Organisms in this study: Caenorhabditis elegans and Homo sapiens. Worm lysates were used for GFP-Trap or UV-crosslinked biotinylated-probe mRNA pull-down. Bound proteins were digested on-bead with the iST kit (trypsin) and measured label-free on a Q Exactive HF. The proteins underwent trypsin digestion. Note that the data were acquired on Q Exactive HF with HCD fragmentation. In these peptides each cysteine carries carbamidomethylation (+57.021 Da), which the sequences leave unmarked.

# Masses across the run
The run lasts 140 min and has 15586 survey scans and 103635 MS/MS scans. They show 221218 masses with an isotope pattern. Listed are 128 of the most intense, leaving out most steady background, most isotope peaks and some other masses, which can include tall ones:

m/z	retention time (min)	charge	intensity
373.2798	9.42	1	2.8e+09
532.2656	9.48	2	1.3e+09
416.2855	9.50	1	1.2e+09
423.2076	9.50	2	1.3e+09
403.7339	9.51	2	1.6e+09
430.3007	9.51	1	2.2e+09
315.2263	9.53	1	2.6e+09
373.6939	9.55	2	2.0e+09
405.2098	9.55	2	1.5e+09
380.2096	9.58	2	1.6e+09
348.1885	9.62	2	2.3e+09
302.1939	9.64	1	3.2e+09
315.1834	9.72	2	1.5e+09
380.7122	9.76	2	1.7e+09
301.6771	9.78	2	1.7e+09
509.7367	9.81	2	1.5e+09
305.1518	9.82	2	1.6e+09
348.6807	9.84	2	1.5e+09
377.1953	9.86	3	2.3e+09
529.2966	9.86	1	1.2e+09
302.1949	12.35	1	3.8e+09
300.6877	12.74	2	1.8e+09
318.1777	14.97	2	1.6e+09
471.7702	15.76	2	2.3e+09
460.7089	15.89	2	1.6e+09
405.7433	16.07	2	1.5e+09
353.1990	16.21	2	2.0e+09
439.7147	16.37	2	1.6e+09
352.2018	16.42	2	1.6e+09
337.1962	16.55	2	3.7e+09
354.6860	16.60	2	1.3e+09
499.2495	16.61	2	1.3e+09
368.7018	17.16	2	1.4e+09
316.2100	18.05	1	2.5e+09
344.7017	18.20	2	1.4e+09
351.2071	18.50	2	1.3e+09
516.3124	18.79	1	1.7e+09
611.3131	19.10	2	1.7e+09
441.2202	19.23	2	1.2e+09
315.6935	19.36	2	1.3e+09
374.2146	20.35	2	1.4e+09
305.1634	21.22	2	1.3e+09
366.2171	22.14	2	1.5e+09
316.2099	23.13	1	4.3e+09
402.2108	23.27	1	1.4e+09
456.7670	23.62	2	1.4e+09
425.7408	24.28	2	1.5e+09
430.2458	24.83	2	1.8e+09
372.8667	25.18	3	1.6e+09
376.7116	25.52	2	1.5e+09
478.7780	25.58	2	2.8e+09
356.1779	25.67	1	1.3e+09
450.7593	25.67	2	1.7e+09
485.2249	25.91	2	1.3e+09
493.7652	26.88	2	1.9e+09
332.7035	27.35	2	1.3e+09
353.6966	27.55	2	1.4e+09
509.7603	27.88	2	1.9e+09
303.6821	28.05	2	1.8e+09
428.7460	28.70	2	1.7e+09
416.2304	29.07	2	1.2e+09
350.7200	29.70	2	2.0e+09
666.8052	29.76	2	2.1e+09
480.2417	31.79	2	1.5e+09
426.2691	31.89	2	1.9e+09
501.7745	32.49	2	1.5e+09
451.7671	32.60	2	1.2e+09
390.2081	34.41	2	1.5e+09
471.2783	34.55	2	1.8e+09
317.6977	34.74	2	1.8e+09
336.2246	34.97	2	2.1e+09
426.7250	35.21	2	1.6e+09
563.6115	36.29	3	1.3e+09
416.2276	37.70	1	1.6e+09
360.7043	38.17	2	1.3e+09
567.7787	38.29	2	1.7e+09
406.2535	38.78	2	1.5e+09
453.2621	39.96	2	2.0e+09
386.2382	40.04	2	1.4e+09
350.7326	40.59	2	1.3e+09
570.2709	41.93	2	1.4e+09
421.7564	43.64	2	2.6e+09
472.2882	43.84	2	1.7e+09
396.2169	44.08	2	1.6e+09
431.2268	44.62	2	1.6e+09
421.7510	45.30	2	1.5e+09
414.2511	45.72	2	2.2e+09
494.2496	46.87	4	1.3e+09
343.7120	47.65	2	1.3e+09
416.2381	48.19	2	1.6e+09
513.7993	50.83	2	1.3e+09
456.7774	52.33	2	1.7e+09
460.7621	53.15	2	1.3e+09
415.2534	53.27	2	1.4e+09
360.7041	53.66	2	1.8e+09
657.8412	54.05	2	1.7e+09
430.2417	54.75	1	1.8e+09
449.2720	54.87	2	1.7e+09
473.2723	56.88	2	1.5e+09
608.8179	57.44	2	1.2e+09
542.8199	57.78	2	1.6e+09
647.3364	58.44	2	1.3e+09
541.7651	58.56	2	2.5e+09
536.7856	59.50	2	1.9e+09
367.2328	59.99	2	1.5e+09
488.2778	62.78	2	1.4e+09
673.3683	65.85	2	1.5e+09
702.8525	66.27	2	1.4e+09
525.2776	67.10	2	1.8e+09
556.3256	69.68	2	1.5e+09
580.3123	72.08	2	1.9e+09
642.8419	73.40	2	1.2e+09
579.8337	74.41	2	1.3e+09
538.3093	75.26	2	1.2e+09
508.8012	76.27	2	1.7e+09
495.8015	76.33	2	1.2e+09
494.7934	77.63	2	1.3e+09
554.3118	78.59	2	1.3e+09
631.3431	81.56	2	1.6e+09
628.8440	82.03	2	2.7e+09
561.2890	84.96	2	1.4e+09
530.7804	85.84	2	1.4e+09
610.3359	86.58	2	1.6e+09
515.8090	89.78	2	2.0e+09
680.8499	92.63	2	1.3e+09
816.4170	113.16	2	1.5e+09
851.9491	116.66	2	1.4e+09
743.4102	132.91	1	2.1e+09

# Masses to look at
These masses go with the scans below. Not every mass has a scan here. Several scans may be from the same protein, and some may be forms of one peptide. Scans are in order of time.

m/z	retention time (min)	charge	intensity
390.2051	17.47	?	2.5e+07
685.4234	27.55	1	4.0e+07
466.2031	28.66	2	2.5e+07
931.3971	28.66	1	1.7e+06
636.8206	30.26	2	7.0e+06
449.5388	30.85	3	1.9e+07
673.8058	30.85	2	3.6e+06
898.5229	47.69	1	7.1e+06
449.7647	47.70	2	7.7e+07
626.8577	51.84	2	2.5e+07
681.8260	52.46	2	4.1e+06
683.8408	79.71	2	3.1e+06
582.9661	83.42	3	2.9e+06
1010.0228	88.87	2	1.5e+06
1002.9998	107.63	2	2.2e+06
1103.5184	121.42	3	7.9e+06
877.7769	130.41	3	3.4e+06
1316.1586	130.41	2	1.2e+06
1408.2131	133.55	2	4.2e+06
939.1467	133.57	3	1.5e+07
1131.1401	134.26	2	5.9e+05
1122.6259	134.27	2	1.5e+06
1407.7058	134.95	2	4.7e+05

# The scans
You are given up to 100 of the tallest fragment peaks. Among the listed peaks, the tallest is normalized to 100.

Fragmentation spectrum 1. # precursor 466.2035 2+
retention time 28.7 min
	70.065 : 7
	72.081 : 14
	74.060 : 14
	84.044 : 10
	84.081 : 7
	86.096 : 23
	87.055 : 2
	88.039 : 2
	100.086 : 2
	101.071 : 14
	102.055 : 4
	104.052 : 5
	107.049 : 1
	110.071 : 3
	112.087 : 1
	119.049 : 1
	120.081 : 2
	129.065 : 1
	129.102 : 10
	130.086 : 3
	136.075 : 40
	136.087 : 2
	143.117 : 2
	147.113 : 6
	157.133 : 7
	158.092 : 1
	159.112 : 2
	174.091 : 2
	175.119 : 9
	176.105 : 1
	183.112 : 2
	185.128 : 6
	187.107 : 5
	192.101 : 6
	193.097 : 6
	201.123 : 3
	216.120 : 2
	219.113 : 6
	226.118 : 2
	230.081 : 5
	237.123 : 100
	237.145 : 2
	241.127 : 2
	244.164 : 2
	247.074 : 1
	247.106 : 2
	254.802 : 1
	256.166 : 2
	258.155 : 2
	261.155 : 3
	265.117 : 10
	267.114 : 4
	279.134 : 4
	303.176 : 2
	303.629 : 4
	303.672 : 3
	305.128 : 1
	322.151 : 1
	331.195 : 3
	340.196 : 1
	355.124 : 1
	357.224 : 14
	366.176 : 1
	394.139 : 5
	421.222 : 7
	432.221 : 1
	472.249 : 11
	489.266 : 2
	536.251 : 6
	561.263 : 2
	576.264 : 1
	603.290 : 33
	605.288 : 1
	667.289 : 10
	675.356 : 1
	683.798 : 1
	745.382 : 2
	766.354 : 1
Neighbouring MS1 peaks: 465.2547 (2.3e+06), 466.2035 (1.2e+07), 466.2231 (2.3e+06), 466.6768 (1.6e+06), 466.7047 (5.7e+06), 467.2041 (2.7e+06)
Matched peaks: 175.119 (y1 +R), 322.151 (y2 +M(ox)), 421.222 (y3 +V), 536.251 (y4 +D), 667.289 (y5 +M), 265.117 (b2 +TY), 158.092 (y1-NH3), 258.155 (y2-CH4SO), 305.128 (y2-NH3), 357.224 (y3-CH4SO), 472.249 (y4-CH4SO), 603.290 (y5-CH4SO), 766.354 (y6-CH4SO), 247.106 (b2-H2O), 74.060 (a1), 237.123 (a2), 247.074 (internal MD), 72.081 (Imm-V), 88.039 (Imm-D), 104.052 (Imm-M), 112.087 (Imm-R-NH3), 136.075 (Imm-Y)
Plausible peptides:
- TYMDVM(ox)R	99%
Source protein: Splicing factor 3B subunit 1 (SF3B1, O75533, Homo sapiens)
Probably mixed in: LAALEEQR (2+, m/z 465.26): 185.128 (b2), 256.166 (b3), 303.176 (y2), 432.221 (y3), 561.263 (y4), 745.382 (y6)

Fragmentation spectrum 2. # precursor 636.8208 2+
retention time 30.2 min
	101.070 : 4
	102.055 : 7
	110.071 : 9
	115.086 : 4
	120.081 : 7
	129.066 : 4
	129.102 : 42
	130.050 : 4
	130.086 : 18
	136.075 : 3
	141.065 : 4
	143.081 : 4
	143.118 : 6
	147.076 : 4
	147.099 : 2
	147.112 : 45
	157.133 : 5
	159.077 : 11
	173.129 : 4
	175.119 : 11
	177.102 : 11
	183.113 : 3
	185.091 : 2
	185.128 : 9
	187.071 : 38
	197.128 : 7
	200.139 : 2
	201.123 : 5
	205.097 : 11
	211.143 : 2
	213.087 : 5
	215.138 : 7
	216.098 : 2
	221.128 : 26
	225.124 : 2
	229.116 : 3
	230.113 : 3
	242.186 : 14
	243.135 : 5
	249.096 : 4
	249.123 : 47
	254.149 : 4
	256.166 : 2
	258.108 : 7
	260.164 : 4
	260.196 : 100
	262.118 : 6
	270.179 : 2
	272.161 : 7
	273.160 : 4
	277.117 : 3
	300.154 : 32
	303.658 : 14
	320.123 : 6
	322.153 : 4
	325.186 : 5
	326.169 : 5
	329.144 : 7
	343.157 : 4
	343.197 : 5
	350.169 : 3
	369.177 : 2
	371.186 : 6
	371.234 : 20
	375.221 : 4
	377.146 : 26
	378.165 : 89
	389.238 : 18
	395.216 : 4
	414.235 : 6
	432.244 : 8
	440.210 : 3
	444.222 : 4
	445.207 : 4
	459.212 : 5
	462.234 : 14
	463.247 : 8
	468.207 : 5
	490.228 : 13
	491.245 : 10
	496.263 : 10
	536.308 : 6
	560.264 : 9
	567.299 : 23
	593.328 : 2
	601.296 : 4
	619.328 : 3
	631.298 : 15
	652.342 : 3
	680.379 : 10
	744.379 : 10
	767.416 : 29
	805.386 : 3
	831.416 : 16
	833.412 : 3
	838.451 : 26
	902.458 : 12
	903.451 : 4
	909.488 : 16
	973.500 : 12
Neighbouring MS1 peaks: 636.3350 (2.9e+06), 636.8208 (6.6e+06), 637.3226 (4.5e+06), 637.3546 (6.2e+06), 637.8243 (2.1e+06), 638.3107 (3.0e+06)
Matched peaks: 175.119 (y1 +R), 322.153 (y2 +M(ox)), 459.212 (y3 +H), 560.264 (y4 +T), 631.298 (y5 +A), 744.379 (y6 +I), 831.416 (y7 +S), 902.458 (y8 +A), 973.500 (y9 +A), 187.071 (b2 +GE), 300.154 (b3 +I), 371.186 (b4 +A), 395.216 (y3-CH4SO), 496.263 (y4-CH4SO), 567.299 (y5-CH4SO), 680.379 (y6-CH4SO), 767.416 (y7-CH4SO), 838.451 (y8-CH4SO), 909.488 (y9-CH4SO), 159.077 (a2), 272.161 (a3), 343.197 (a4), 102.055 (Imm-E), 110.071 (Imm-H)
Plausible peptides:
- GEIAASIATHM(ox)R	99%
Source protein: Protein SCO1 homolog, mitochondrial (SCO1, O75880, Homo sapiens)

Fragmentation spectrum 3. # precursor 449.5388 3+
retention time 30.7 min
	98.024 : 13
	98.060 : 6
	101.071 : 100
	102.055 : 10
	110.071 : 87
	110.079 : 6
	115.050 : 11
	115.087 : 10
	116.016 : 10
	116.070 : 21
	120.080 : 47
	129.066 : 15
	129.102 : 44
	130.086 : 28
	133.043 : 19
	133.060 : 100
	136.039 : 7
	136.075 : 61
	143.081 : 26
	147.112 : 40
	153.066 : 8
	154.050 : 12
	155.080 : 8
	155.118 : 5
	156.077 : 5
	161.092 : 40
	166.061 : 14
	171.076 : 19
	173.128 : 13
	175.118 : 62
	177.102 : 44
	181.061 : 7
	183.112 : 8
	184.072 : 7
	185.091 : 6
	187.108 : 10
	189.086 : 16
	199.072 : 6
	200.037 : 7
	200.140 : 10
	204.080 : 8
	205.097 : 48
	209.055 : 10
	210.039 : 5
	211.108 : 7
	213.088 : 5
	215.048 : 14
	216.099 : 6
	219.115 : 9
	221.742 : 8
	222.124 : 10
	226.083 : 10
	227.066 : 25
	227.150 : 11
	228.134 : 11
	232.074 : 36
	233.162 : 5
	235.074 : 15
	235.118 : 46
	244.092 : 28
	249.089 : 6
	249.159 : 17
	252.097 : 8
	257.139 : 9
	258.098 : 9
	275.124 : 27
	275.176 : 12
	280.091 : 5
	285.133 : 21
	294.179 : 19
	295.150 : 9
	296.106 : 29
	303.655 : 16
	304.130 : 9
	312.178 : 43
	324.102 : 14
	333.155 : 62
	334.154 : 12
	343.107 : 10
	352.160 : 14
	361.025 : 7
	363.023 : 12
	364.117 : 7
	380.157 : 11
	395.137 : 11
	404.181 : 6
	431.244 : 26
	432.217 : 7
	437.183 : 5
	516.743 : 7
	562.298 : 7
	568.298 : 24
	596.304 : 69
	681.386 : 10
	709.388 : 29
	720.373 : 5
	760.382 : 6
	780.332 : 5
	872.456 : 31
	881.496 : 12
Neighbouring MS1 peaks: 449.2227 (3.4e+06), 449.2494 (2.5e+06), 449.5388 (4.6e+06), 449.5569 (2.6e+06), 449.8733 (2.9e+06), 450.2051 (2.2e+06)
Matched peaks: 175.118 (y1 +R), 312.178 (y2 +H), 596.304 (y4 +FH), 709.388 (y5 +I), 872.456 (y6 +Y), 516.743 (y7²⁺ +C), 244.092 (b2 +DQ), 295.150 (y2-NH3), 226.083 (b2-H2O), 227.066 (b2-NH3), 216.099 (a2), 395.137 (internal ACY), 437.183 (internal CYI), 101.071 (Imm-Q), 110.071 (Imm-H), 120.080 (Imm-F), 133.043 (Imm-C(cam)), 136.075 (Imm-Y)
Plausible peptides:
- DQACYIFHHR	99%
Source protein: Large ribosomal subunit protein mL37 (MRPL37, Q9BZE1, Homo sapiens)

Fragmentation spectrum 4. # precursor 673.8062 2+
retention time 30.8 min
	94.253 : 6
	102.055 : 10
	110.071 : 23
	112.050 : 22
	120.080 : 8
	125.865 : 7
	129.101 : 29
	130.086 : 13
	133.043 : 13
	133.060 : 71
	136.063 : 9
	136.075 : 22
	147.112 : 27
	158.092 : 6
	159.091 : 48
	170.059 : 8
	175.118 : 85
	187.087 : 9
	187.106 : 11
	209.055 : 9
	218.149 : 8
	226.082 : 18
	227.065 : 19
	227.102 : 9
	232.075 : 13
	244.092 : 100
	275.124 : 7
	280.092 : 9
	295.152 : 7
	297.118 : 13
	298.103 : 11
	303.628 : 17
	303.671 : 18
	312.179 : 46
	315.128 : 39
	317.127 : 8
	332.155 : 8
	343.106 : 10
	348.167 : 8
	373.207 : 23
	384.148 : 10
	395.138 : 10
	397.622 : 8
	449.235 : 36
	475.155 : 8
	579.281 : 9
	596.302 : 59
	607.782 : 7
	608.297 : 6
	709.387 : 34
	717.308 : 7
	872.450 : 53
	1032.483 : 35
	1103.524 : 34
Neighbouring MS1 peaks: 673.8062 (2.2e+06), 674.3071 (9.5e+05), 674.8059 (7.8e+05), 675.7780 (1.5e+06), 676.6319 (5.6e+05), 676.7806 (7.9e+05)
Same neutral mass as scan 3, at another charge and at about the same time. The peaks in common include that scan's b2, y1, y2, y4, y5 and y6.
Matched peaks: 175.118 (y1 +R), 312.179 (y2 +H), 449.235 (y3 +H), 596.302 (y4 +F), 709.387 (y5 +I), 872.450 (y6 +Y), 1032.483 (y7 +C), 1103.524 (y8 +A), 244.092 (b2 +DQ), 315.128 (b3 +A), 475.155 (b4 +C), 158.092 (y1-NH3), 295.152 (y2-NH3), 579.281 (y4-NH3), 607.782 (y9-NH3²⁺), 226.082 (b2-H2O), 227.065 (b2-NH3), 297.118 (b3-H2O), 298.103 (b3-NH3), 232.075 (internal AC), 275.124 (internal HH), 395.138 (internal ACY), 110.071 (Imm-H), 120.080 (Imm-F), 133.043 (Imm-C(cam)), 136.075 (Imm-Y)
Plausible peptides:
- DQACYIFHHR	99%
Source protein: Large ribosomal subunit protein mL37 (MRPL37, Q9BZE1, Homo sapiens)

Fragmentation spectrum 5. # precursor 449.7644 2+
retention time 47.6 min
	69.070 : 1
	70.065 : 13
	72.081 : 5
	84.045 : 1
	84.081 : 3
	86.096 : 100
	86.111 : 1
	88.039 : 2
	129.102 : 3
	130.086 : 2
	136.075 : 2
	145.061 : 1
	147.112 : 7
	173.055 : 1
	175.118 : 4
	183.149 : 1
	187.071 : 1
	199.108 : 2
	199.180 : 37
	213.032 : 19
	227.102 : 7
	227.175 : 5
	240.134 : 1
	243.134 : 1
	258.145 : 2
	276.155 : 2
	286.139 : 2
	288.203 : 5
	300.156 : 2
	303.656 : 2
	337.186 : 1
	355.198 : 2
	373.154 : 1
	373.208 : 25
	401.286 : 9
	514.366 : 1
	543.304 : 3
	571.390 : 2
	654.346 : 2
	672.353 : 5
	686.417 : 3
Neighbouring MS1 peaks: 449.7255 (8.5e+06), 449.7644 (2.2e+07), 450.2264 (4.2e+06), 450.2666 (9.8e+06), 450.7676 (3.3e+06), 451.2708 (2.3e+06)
Matched peaks: 147.112 (y1 +K), 276.155 (y2 +E), 373.208 (y3 +P), 672.353 (y6 +EGL), 227.175 (b2 +LI), 129.102 (y1-H2O), 130.086 (y1-NH3), 258.145 (y2-H2O), 355.198 (y3-H2O), 654.346 (y6-H2O), 199.180 (a2), 187.071 (internal EG), 199.108 (internal PE-CO), 227.102 (internal PE), 243.134 (internal IE), 300.156 (internal IEG), 70.065 (Imm-P), 84.045 (Imm-E-H2O), 84.081 (Imm-K-NH3), 86.096 (Imm-L/I)
Plausible peptides:
- LIEGLPEK	99%
Source protein: Large ribosomal subunit protein mL37 (MRPL37, Q9BZE1, Homo sapiens)

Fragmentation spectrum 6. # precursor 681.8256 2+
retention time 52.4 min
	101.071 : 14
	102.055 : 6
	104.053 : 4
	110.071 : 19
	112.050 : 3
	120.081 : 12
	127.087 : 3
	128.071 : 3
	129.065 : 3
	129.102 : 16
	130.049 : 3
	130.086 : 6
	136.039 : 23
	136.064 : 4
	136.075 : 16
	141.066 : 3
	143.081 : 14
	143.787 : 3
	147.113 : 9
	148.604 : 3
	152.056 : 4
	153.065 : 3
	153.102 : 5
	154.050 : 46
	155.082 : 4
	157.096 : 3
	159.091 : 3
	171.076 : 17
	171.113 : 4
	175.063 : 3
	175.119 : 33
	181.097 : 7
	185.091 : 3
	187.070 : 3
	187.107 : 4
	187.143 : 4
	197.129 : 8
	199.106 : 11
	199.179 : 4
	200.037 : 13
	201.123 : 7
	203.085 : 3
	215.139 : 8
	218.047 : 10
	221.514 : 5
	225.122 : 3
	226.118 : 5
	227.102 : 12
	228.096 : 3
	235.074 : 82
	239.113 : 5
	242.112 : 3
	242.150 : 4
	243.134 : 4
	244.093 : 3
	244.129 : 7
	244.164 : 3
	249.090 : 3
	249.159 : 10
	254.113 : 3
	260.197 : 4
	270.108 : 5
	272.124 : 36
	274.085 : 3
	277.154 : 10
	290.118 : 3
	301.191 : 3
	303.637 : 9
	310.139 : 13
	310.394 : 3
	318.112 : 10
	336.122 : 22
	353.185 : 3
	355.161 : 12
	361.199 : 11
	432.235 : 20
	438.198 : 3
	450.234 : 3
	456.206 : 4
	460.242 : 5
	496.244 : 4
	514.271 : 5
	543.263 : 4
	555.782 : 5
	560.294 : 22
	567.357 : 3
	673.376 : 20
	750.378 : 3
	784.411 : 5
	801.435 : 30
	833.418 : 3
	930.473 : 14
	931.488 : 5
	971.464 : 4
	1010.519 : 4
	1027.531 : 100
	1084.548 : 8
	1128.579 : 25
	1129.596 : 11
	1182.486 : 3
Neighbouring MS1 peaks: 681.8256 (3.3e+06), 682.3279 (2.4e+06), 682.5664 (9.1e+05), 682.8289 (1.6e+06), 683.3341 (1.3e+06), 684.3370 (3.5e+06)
Matched peaks: 175.119 (y1 +R), 361.199 (y2 +W), 432.235 (y3 +A), 560.294 (y4 +Q), 673.376 (y5 +L), 801.435 (y6 +Q), 930.473 (y7 +E), 1027.531 (y8 +P), 514.271 (y8²⁺), 1128.579 (y9 +T), 235.074 (b2 +SM(ox)), 336.122 (b3 +T), 543.263 (y4-NH3), 784.411 (y6-NH3), 555.782 (y9-H2O²⁺), 171.076 (b2-CH4SO), 272.124 (b3-CH4SO), 318.112 (b3-H2O), 171.113 (internal TP-CO), 181.097 (internal TP-H2O), 199.106 (internal TP), 227.102 (internal PE), 242.150 (internal QL), 249.090 (internal M(ox)T), 355.161 (internal PEQ), 456.206 (internal TPEQ), 101.071 (Imm-Q), 102.055 (Imm-E), 104.053 (Imm-M), 159.091 (Imm-W)
Plausible peptides:
- SM(ox)TPEQLQAWR	99%
Source protein: Splicing factor 3B subunit 1 (SF3B1, O75533, Homo sapiens)

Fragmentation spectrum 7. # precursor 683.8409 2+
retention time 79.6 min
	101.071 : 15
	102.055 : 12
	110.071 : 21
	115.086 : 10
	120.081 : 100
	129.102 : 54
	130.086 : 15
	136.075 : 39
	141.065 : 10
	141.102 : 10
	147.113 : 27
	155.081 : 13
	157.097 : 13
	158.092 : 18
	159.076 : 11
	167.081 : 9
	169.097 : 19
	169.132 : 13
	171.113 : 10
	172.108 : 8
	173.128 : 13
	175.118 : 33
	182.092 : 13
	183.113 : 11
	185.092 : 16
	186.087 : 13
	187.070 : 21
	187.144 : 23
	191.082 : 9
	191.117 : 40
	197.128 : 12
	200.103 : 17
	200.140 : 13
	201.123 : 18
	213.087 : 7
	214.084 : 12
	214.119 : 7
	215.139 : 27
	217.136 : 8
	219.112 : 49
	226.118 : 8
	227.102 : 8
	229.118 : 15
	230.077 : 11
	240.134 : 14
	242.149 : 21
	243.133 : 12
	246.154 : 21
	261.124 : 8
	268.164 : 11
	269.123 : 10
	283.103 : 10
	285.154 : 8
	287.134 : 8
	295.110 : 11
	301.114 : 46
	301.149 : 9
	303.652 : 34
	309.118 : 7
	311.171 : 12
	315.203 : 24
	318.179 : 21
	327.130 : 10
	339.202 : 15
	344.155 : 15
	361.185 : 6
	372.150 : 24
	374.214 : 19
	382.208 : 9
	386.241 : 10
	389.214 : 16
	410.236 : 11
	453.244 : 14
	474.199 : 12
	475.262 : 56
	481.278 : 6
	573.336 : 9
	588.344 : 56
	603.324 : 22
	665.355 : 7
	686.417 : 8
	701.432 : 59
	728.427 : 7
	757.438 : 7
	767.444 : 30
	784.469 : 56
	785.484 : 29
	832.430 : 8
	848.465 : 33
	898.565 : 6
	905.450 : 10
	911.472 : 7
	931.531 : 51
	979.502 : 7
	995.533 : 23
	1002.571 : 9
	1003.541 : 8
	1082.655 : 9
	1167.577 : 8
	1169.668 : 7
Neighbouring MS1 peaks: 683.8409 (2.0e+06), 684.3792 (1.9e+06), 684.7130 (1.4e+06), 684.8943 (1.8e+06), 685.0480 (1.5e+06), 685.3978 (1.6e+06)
Matched peaks: 175.118 (y1 +R), 246.154 (y2 +A), 374.214 (y3 +Q), 475.262 (y4 +T), 588.344 (y5 +L), 701.432 (y6 +L), 848.465 (y7 +M(ox)), 995.533 (y8 +F), 187.070 (b2 +AD), 301.114 (b3 +N), 372.150 (b4 +A), 158.092 (y1-NH3), 784.469 (y7-CH4SO), 931.531 (y8-CH4SO), 1002.571 (y9-CH4SO), 283.103 (b3-H2O), 159.076 (a2), 344.155 (a4), 301.149 (internal TQA), 101.071 (Imm-Q), 120.081 (Imm-F)
Plausible peptides:
- ADNAFM(ox)LLTQAR	99%
Source protein: BTB/POZ domain-containing protein 2 (BTBD2, Q9BX70, Homo sapiens) (or a close relative)

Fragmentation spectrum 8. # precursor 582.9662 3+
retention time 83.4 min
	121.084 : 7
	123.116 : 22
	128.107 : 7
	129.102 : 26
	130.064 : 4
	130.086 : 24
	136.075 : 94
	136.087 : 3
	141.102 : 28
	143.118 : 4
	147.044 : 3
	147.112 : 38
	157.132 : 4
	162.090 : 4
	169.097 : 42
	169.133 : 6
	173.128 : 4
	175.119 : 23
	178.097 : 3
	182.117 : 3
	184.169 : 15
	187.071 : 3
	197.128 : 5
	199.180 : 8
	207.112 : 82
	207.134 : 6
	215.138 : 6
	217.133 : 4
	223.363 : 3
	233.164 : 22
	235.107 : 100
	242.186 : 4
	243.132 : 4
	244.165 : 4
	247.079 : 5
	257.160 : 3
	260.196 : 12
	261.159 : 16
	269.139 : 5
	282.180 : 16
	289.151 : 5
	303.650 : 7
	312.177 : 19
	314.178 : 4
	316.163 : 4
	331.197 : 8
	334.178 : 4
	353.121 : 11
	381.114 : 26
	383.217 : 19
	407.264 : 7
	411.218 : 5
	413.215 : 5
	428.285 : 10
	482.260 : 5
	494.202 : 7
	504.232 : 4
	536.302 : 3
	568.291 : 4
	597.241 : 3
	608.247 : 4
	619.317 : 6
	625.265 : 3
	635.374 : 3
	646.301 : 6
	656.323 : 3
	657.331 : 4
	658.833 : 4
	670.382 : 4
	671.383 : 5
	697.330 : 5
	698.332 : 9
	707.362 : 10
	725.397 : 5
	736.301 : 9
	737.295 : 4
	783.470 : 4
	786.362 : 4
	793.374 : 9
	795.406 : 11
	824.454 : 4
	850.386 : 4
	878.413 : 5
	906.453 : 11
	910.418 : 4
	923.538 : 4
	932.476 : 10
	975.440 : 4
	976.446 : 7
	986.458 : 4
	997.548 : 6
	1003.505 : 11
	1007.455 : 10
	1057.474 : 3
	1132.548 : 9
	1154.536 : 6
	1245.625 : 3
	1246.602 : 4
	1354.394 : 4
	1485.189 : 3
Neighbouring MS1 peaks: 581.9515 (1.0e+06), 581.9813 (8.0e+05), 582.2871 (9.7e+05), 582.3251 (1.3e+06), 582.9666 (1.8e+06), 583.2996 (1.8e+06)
Matched peaks: 147.112 (y1 +K), 260.196 (y2 +L), 407.264 (y3 +F), 536.302 (y4 +E), 635.374 (y5 +V), 795.406 (y6 +C), 1003.505 (y8 +AH), 1132.548 (y9 +E), 1245.625 (y10 +L), 658.833 (y11²⁺ +A), 707.362 (y12²⁺ +P), 235.107 (b2 +YA), 334.178 (b3 +V), 129.102 (y1-H2O), 130.086 (y1-NH3), 242.186 (y2-H2O), 316.163 (b3-H2O), 413.215 (b4-H2O), 207.112 (a2), 141.102 (internal PA-CO), 169.097 (internal PA), 169.133 (internal VP-CO), 197.128 (internal VP), 215.138 (internal LE-CO), 233.164 (internal FL-CO), 243.132 (internal LE), 261.159 (internal FL), 282.180 (internal PAL), 482.260 (internal PALEA), 619.317 (internal PALEAH), 136.075 (Imm-Y)
Plausible peptides:
- YAVPALEAHCVEFLK	99%
Source protein: BTB/POZ domain-containing protein 2 (BTBD2, Q9BX70, Homo sapiens)

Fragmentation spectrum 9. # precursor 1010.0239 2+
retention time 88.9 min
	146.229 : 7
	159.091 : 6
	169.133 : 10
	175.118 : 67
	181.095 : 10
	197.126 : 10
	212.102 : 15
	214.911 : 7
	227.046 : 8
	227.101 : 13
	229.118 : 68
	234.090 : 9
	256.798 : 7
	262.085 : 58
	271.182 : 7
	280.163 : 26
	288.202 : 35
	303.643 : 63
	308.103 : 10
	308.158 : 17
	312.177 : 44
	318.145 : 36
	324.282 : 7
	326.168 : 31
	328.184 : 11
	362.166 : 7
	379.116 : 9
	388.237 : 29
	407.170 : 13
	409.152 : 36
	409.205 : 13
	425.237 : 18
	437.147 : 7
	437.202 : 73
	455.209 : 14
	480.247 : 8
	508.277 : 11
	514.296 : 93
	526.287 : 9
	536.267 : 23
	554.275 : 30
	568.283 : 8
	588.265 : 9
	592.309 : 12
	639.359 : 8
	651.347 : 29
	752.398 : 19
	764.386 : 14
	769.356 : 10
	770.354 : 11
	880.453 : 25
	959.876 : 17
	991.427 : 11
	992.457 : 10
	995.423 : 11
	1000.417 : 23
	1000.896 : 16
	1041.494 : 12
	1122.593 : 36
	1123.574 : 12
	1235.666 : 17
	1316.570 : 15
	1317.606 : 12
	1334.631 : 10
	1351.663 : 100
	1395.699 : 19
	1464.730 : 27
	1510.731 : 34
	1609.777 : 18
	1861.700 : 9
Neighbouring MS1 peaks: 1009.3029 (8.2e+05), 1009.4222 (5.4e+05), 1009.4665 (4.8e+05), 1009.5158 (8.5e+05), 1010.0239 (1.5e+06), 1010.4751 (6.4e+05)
Matched peaks: 592.309 (y5), 764.386 (y7 +TA), 1041.494 (y9 +NY), 1351.663 (y12 +PNV), 1464.730 (y13 +L), 227.101 (b2 +EP), 326.168 (b3 +V), 455.209 (b4 +E), 554.275 (b5 +V), 1334.631 (y12-NH3), 308.158 (b3-H2O), 437.202 (b4-H2O), 536.267 (b5-H2O), 328.184 (internal VEV), 425.237 (internal PVEV)
Plausible peptides:
- EPVEVLPNVNYTACATLK isolated at M+1	90%
Source protein: BTB/POZ domain-containing protein 2 (BTBD2, Q9BX70, Homo sapiens)

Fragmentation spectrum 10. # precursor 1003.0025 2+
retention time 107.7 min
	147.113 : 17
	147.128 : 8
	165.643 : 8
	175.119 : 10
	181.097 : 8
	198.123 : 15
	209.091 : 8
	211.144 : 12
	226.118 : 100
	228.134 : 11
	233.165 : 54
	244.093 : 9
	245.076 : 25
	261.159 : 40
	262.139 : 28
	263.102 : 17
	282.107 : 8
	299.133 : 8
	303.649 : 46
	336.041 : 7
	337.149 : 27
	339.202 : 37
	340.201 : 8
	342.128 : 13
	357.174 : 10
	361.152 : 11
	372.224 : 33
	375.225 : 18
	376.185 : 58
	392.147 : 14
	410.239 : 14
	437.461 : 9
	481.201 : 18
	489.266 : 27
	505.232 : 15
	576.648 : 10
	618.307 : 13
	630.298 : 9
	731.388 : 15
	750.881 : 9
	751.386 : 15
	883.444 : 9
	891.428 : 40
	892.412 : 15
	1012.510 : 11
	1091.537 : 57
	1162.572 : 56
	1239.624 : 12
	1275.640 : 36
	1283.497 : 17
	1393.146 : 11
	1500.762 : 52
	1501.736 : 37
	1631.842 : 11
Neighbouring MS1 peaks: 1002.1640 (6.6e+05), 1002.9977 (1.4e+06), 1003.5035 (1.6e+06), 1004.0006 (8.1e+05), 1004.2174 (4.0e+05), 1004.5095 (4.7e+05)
Matched peaks: 147.113 (y1 +K), 262.139 (y2 +D), 375.225 (y3 +I), 489.266 (y4 +N), 618.307 (y5 +E), 731.388 (y6 +L), 891.428 (y7 +C), 1091.537 (y9 +SL), 1162.572 (y10 +A), 1500.762 (y13 +PQL), 750.881 (y13²⁺), 261.159 (b2 +LF), 376.185 (b3 +D), 505.232 (b4 +E), 233.165 (a2), 198.123 (internal PQ-CO), 226.118 (internal PQ), 228.134 (internal NI), 244.093 (internal EN), 245.076 (internal DE), 263.102 (internal FD), 339.202 (internal PQL), 342.128 (internal DEP), 357.174 (internal LEN), 361.152 (internal SLC), 392.147 (internal FDE), 410.239 (internal PQLA), 751.386 (y13²⁺ isotope)
Plausible peptides:
- LFDEPQLASLCLENIDK	99%
Source protein: BTB/POZ domain-containing protein 2 (BTBD2, Q9BX70, Homo sapiens)

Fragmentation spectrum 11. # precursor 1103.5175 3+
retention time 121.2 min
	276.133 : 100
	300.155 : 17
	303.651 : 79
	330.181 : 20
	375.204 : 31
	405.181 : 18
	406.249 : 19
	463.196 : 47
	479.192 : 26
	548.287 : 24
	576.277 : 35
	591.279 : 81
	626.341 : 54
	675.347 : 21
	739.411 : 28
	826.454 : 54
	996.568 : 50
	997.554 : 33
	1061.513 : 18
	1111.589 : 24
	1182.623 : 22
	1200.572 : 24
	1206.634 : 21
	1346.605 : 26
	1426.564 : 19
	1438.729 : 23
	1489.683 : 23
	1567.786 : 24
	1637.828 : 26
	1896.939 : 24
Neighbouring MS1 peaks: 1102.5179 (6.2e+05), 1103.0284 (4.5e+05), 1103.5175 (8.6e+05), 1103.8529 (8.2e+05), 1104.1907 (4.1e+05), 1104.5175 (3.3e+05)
Matched peaks: 626.341 (y6), 739.411 (y7 +L), 826.454 (y8 +S), 996.568 (y10 +GL), 1111.589 (y11 +D), 1182.623 (y12 +A), 1438.729 (y14 +QQ), 1567.786 (y15 +Q(deam)), 1896.939 (y18 +EEA), 1200.572 (y23²⁺), 1346.605 (y25²⁺ +YE), 276.133 (b3 +GFA), 375.204 (b4 +V)
Plausible peptides:
- GFAVLEYETAEMAEEAQ(deam)QQADGLSLGGSHLR	50%
- GFAVLEYETAEMAEEAQQQ(deam)ADGLSLGGSHLR	15%
- GFAVLEYETAEMAEEAQQ(deam)QADGLSLGGSHLR	10%
- GFAVLEYETAEMAEEAQQQADGLSLGGSHLR isolated at M+1	10%
- another sequence or form	15%
Source protein: Isoform 2 of Ribonucleoprotein PTB-binding 1 (RAVER1, Q8IY67-2, Homo sapiens) (or a close relative)

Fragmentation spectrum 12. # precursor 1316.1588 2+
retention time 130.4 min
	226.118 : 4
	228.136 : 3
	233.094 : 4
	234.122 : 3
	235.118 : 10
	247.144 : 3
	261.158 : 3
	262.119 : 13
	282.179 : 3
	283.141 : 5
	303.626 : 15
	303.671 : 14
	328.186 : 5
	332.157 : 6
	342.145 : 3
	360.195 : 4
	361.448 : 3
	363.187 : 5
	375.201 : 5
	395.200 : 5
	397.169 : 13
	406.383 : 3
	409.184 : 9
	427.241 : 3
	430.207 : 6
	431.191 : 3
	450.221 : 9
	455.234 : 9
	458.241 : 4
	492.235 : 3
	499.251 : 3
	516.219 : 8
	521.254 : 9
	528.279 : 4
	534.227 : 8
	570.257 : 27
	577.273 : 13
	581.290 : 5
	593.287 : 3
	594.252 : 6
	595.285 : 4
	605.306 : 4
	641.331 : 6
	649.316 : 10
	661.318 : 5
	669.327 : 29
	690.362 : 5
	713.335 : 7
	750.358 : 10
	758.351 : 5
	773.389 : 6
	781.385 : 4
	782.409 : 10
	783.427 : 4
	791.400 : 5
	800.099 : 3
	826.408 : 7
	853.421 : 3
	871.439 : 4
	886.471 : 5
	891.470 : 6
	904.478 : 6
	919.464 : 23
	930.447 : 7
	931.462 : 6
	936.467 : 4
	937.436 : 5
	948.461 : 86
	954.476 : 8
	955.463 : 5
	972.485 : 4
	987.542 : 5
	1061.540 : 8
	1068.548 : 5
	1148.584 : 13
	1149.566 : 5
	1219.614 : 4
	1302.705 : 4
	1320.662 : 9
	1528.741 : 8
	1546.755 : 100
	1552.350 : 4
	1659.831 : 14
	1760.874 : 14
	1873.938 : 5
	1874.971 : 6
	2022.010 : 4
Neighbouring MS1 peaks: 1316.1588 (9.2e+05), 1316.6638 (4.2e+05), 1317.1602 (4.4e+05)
Matched peaks: 363.187 (y3 +SEK), 450.221 (y4 +S), 521.254 (y5 +A), 649.316 (y6 +Q), 750.358 (y7 +T), 948.461 (y9 +PT), 1061.540 (y10 +L), 1148.584 (y11 +S), 1219.614 (y12 +A), 1320.662 (y13 +T), 1546.755 (y15 +PE), 1659.831 (y16 +L), 1760.874 (y17 +T), 1873.938 (y18 +L), 758.351 (b6), 871.439 (b7 +L), 972.485 (b8 +T), 930.447 (y9-H2O), 1528.741 (y15-H2O), 233.094 (b2-H2O), 332.157 (b3-H2O), 594.252 (b5-NH3), 853.421 (b7-H2O), 954.476 (b8-H2O), 955.463 (b8-NH3), 1068.548 (b9-NH3), 234.122 (internal FN-CO), 247.144 (internal VF), 261.158 (internal FL), 262.119 (internal FN), 375.201 (internal NFL), 409.184 (internal FNF), 499.251 (internal PTTQA)
Plausible peptides:
- YSVFNFLTLPETASLPTTQASSEK	99%
Source protein: G patch domain-containing protein 1 (GPATCH1, Q9BRR8, Homo sapiens)

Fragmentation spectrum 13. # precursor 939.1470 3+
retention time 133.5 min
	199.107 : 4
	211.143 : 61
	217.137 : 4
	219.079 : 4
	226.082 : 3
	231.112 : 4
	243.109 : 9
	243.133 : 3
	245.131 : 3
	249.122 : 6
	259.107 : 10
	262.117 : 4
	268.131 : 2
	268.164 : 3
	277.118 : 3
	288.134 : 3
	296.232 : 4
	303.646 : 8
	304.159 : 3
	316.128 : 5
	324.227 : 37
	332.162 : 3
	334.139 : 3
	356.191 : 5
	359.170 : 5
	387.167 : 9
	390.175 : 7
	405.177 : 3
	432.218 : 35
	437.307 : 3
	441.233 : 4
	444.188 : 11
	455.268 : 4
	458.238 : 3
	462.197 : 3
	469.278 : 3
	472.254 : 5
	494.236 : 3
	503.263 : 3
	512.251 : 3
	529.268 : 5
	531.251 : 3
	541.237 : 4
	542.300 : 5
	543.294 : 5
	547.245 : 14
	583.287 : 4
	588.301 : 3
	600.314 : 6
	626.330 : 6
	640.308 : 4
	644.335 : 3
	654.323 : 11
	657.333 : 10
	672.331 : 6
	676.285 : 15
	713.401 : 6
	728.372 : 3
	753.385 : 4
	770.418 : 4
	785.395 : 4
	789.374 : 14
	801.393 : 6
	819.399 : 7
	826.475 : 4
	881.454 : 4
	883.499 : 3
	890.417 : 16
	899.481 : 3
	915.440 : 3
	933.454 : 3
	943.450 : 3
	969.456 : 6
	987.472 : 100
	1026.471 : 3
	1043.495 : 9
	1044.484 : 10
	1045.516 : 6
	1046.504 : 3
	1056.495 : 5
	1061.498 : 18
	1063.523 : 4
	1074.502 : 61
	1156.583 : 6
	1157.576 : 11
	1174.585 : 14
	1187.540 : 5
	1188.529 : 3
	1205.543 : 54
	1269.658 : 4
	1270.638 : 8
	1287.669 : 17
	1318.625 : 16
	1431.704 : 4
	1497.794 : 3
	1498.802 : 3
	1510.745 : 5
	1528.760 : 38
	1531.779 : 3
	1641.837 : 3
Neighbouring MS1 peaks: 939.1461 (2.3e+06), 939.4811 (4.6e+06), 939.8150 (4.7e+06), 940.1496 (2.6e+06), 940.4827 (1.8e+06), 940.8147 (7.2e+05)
Matched peaks: 304.159 (y2 +ER), 432.218 (y3 +Q), 547.245 (y4 +D), 676.285 (y5 +E), 789.374 (y6 +L), 890.417 (y7 +T), 987.472 (y8 +P), 494.236 (y8²⁺), 1074.502 (y9 +S), 1205.543 (y10 +M), 1318.625 (y11 +L), 1431.704 (y12 +L), 1528.760 (y13 +P), 1641.837 (y14 +L), 277.118 (b2 +EF), 334.139 (b3 +G), 405.177 (b4 +A), 462.197 (b5 +G), 672.331 (b7 +PL), 819.399 (b8 +F), 1061.498 (b10 +NQ), 1174.585 (b11 +I), 1287.669 (b12 +L), 1497.794 (b14 +PL), 969.456 (y8-H2O), 1056.495 (y9-H2O), 1187.540 (y10-H2O), 1510.745 (y13-H2O), 259.107 (b2-H2O), 316.128 (b3-H2O), 387.167 (b4-H2O), 444.188 (b5-H2O), 541.237 (b6-H2O), 654.323 (b7-H2O), 801.393 (b8-H2O), 915.440 (b9-H2O), 1043.495 (b10-H2O), 1044.484 (b10-NH3), 1156.583 (b11-H2O), 1269.658 (b12-H2O), 1270.638 (b12-NH3), 249.122 (a2), 644.335 (a7), 199.107 (internal PT), 211.143 (internal PL), 217.137 (internal LM-CO), 219.079 (internal MS), 243.109 (internal NQ), 243.133 (internal LE), 245.131 (internal LM), 262.117 (internal FN), 268.164 (internal GPL), 324.227 (internal ILP), 332.162 (internal LMS), 356.191 (internal NQI), 390.175 (internal FNQ), 437.307 (internal ILPL), 441.233 (internal PTLE), 455.268 (internal PLLM), 469.278 (internal NQIL), 472.254 (internal PLFN), 503.263 (internal LFNQ), 542.300 (internal PLLMS), 600.314 (internal PLFNQ), 1498.802 (b14 isotope)
Plausible peptides:
- EFGAGPLFNQILPLLMSPTLEDQER	99%
Source protein: Splicing factor 3B subunit 1 (SF3B1, O75533, Homo sapiens)

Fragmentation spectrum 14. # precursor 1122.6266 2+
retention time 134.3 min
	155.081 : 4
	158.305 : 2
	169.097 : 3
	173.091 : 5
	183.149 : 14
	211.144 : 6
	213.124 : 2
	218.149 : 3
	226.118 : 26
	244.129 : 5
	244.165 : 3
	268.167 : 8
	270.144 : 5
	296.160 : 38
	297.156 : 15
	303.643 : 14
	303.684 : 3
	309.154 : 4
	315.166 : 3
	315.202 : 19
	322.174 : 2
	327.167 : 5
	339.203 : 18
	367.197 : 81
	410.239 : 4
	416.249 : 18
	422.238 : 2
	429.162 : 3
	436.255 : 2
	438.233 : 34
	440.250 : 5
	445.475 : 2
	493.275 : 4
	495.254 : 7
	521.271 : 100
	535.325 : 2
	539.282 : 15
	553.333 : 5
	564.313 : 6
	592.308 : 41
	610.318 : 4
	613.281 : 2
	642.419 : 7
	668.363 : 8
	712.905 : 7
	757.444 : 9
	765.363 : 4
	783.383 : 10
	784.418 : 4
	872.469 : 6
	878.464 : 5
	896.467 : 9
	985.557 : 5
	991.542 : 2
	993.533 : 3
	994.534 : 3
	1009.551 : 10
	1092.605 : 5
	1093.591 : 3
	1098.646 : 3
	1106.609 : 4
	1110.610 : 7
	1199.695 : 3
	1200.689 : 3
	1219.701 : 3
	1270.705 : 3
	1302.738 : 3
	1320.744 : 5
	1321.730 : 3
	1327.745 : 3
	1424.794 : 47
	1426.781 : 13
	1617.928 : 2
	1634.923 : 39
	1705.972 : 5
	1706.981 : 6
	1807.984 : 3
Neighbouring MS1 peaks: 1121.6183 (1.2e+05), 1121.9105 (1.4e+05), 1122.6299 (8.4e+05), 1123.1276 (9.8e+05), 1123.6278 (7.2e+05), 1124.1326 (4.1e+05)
Matched peaks: 218.149 (y2 +AK), 315.202 (y3 +P), 416.249 (y4 +T), 642.419 (y6 +LI), 757.444 (y7 +D), 872.469 (y8 +D), 985.557 (y9 +L), 1098.646 (y10 +L), 1199.695 (y11 +T), 1327.745 (y13 +GA), 1424.794 (y14 +P), 712.905 (y14²⁺), 1634.923 (y16 +PI), 1705.972 (y17 +A), 296.160 (b3 +(pyro)-QLA), 367.197 (b4 +A), 438.233 (b5 +A), 539.282 (b6 +T), 610.318 (b7 +A), 521.271 (b6-H2O), 592.308 (b7-H2O), 268.167 (a3), 339.203 (a4), 410.239 (a5), 155.081 (internal PG), 169.097 (internal AP), 173.091 (internal AT), 183.149 (internal PI-CO), 211.144 (internal PI), 226.118 (internal PGA), 244.129 (internal AAT), 270.144 (internal TAP), 315.166 (internal AAAT), 327.167 (internal PGAT), 436.255 (internal PIPGA), 440.250 (internal PGATL), 553.333 (internal PGATLL), 1200.689 (y11 isotope), 1706.981 (y17 isotope)
Plausible peptides:
- (pyro)-QLAAATAPIPGATLLDDLITPAK	99%
Source protein: G patch domain-containing protein 1 (GPATCH1, Q9BRR8, Homo sapiens)

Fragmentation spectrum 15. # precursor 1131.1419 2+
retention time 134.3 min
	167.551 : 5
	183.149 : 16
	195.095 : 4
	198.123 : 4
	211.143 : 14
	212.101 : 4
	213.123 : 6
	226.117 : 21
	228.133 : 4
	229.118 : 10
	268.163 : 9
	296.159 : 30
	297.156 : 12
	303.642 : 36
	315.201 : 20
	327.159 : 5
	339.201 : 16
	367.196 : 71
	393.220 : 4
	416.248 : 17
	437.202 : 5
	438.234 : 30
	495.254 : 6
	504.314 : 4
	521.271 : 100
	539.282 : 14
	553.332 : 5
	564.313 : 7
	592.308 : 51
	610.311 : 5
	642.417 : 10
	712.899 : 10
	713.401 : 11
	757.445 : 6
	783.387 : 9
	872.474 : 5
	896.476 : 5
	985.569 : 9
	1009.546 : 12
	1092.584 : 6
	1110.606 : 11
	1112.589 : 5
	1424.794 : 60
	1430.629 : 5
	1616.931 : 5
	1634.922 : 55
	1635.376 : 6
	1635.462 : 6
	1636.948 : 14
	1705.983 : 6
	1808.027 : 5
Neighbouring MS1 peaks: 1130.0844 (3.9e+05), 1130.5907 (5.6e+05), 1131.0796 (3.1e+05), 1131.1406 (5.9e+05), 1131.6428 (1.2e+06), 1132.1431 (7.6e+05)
Against scan 14, this peptide measures about 17.03 Da heavier. Recurring here: scan 14's y6, y7, y8, y9, y14, y14²⁺, y16 and y17.
Matched peaks: 315.201 (y3 +PAK), 416.248 (y4 +T), 642.417 (y6 +LI), 757.445 (y7 +D), 872.474 (y8 +D), 985.569 (y9 +L), 1424.794 (y14), 712.899 (y14²⁺), 1634.922 (y16 +PI), 1705.983 (y17 +A), 1616.931 (y16-H2O), 296.159 (b3-NH3), 367.196 (b4-NH3), 438.234 (b5-NH3), 539.282 (b6-NH3), 610.311 (b7-NH3), 183.149 (internal PI-CO), 211.143 (internal PI), 226.117 (internal PGA), 229.118 (internal LD), 268.163 (internal IPG), 339.201 (internal IPGA), 553.332 (internal PGATLL), 713.401 (y14²⁺ isotope)
Plausible peptides:
- QLAAATAPIPGATLLDDLITPAK	90%
Source protein: G patch domain-containing protein 1 (GPATCH1, Q9BRR8, Homo sapiens)

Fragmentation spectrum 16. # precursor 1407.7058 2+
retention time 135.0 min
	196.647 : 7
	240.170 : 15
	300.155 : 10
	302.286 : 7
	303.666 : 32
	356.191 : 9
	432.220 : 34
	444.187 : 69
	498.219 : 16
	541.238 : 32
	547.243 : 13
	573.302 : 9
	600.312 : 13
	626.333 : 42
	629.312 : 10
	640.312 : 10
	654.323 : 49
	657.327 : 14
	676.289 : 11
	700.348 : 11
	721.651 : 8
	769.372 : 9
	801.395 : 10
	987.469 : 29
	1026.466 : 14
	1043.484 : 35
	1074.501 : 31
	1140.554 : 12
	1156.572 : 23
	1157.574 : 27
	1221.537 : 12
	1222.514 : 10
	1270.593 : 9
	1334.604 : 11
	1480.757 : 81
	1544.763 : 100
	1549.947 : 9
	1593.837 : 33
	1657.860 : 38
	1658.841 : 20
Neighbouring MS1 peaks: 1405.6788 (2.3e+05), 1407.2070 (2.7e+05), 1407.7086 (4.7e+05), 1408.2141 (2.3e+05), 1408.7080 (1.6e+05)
Matched peaks: 432.220 (y3 +QER), 547.243 (y4 +D), 676.289 (y5 +E), 987.469 (y8 +PTL), 1074.501 (y9 +S), 1221.537 (y10 +M(ox)), 1334.604 (y11 +L), 1544.763 (y13 +PL), 1657.860 (y14 +L), 1157.574 (b11), 1480.757 (b14 +LPL), 1593.837 (b15 +L), 444.187 (b5-H2O), 541.238 (b6-H2O), 654.323 (b7-H2O), 801.395 (b8-H2O), 1026.466 (b10-H2O), 1140.554 (b11-NH3)
Plausible peptides:
- EFGAGPLFN(-nh3)QILPLLM(ox)SPTLEDQER	25%
- EFGAGPLFNQ(-nh3)ILPLLM(ox)SPTLEDQER	10%
- another sequence or form	65%
These differ only in where the modification sits.
Source protein: Splicing factor 3B subunit 1 (SF3B1, O75533, Homo sapiens), if the peptide is right

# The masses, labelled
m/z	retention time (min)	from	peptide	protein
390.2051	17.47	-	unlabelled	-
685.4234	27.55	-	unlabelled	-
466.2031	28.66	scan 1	TYMDVM(ox)R	SF3B1
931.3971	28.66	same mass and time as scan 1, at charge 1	TYMDVM(ox)R	SF3B1
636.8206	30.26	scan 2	GEIAASIATHM(ox)R	SCO1
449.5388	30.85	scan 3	DQACYIFHHR	MRPL37
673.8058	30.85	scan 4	DQACYIFHHR	MRPL37
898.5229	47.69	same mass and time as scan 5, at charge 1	LIEGLPEK	MRPL37
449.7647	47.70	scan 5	LIEGLPEK	MRPL37
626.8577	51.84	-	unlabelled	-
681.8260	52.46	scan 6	SM(ox)TPEQLQAWR	SF3B1
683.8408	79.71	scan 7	ADNAFM(ox)LLTQAR	BTBD2 (or a close relative)
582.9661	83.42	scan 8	YAVPALEAHCVEFLK	BTBD2
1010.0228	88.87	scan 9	EPVEVLPNVNYTACATLK isolated at M+1	BTBD2
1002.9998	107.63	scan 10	LFDEPQLASLCLENIDK	BTBD2
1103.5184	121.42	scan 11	GFAVLEYETAEMAEEAQ(deam)QQADGLSLGGSHLR (modification uncertain)	RAVER1 (or a close relative)
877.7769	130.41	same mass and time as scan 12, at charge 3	YSVFNFLTLPETASLPTTQASSEK	GPATCH1
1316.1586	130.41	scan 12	YSVFNFLTLPETASLPTTQASSEK	GPATCH1
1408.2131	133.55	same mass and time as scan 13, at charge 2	EFGAGPLFNQILPLLMSPTLEDQER	SF3B1
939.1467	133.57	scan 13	EFGAGPLFNQILPLLMSPTLEDQER	SF3B1
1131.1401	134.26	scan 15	QLAAATAPIPGATLLDDLITPAK	GPATCH1
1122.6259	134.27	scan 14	(pyro)-QLAAATAPIPGATLLDDLITPAK	GPATCH1
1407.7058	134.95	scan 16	EFGAGPLFN(-nh3)QILPLLM(ox)SPTLEDQER (only a guess)	SF3B1, if the peptide is right

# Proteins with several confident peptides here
- Scans 1, 6 and 13: 3 peptides of Splicing factor 3B subunit 1 (SF3B1, O75533, Homo sapiens). These scans cover residues 151-157, 377-387 and 525-549 of its 1304 residues. Scan 16 may belong here too.
- Scans 3, 4 and 5: 2 peptides of Large ribosomal subunit protein mL37 (MRPL37, Q9BZE1, Homo sapiens). These scans cover residues 101-110 and 128-135 of its 423 residues.
- Scans 7, 8, 9 and 10: 4 peptides of BTB/POZ domain-containing protein 2 (BTBD2, Q9BX70, Homo sapiens). These scans cover residues 200-214, 219-247 and 455-472 of its 525 residues. 1 of the peptides could also come from a close relative.
- Scans 12, 14 and 15: 2 peptides of G patch domain-containing protein 1 (GPATCH1, Q9BRR8, Homo sapiens). These scans cover residues 130-152 and 645-668 of its 931 residues.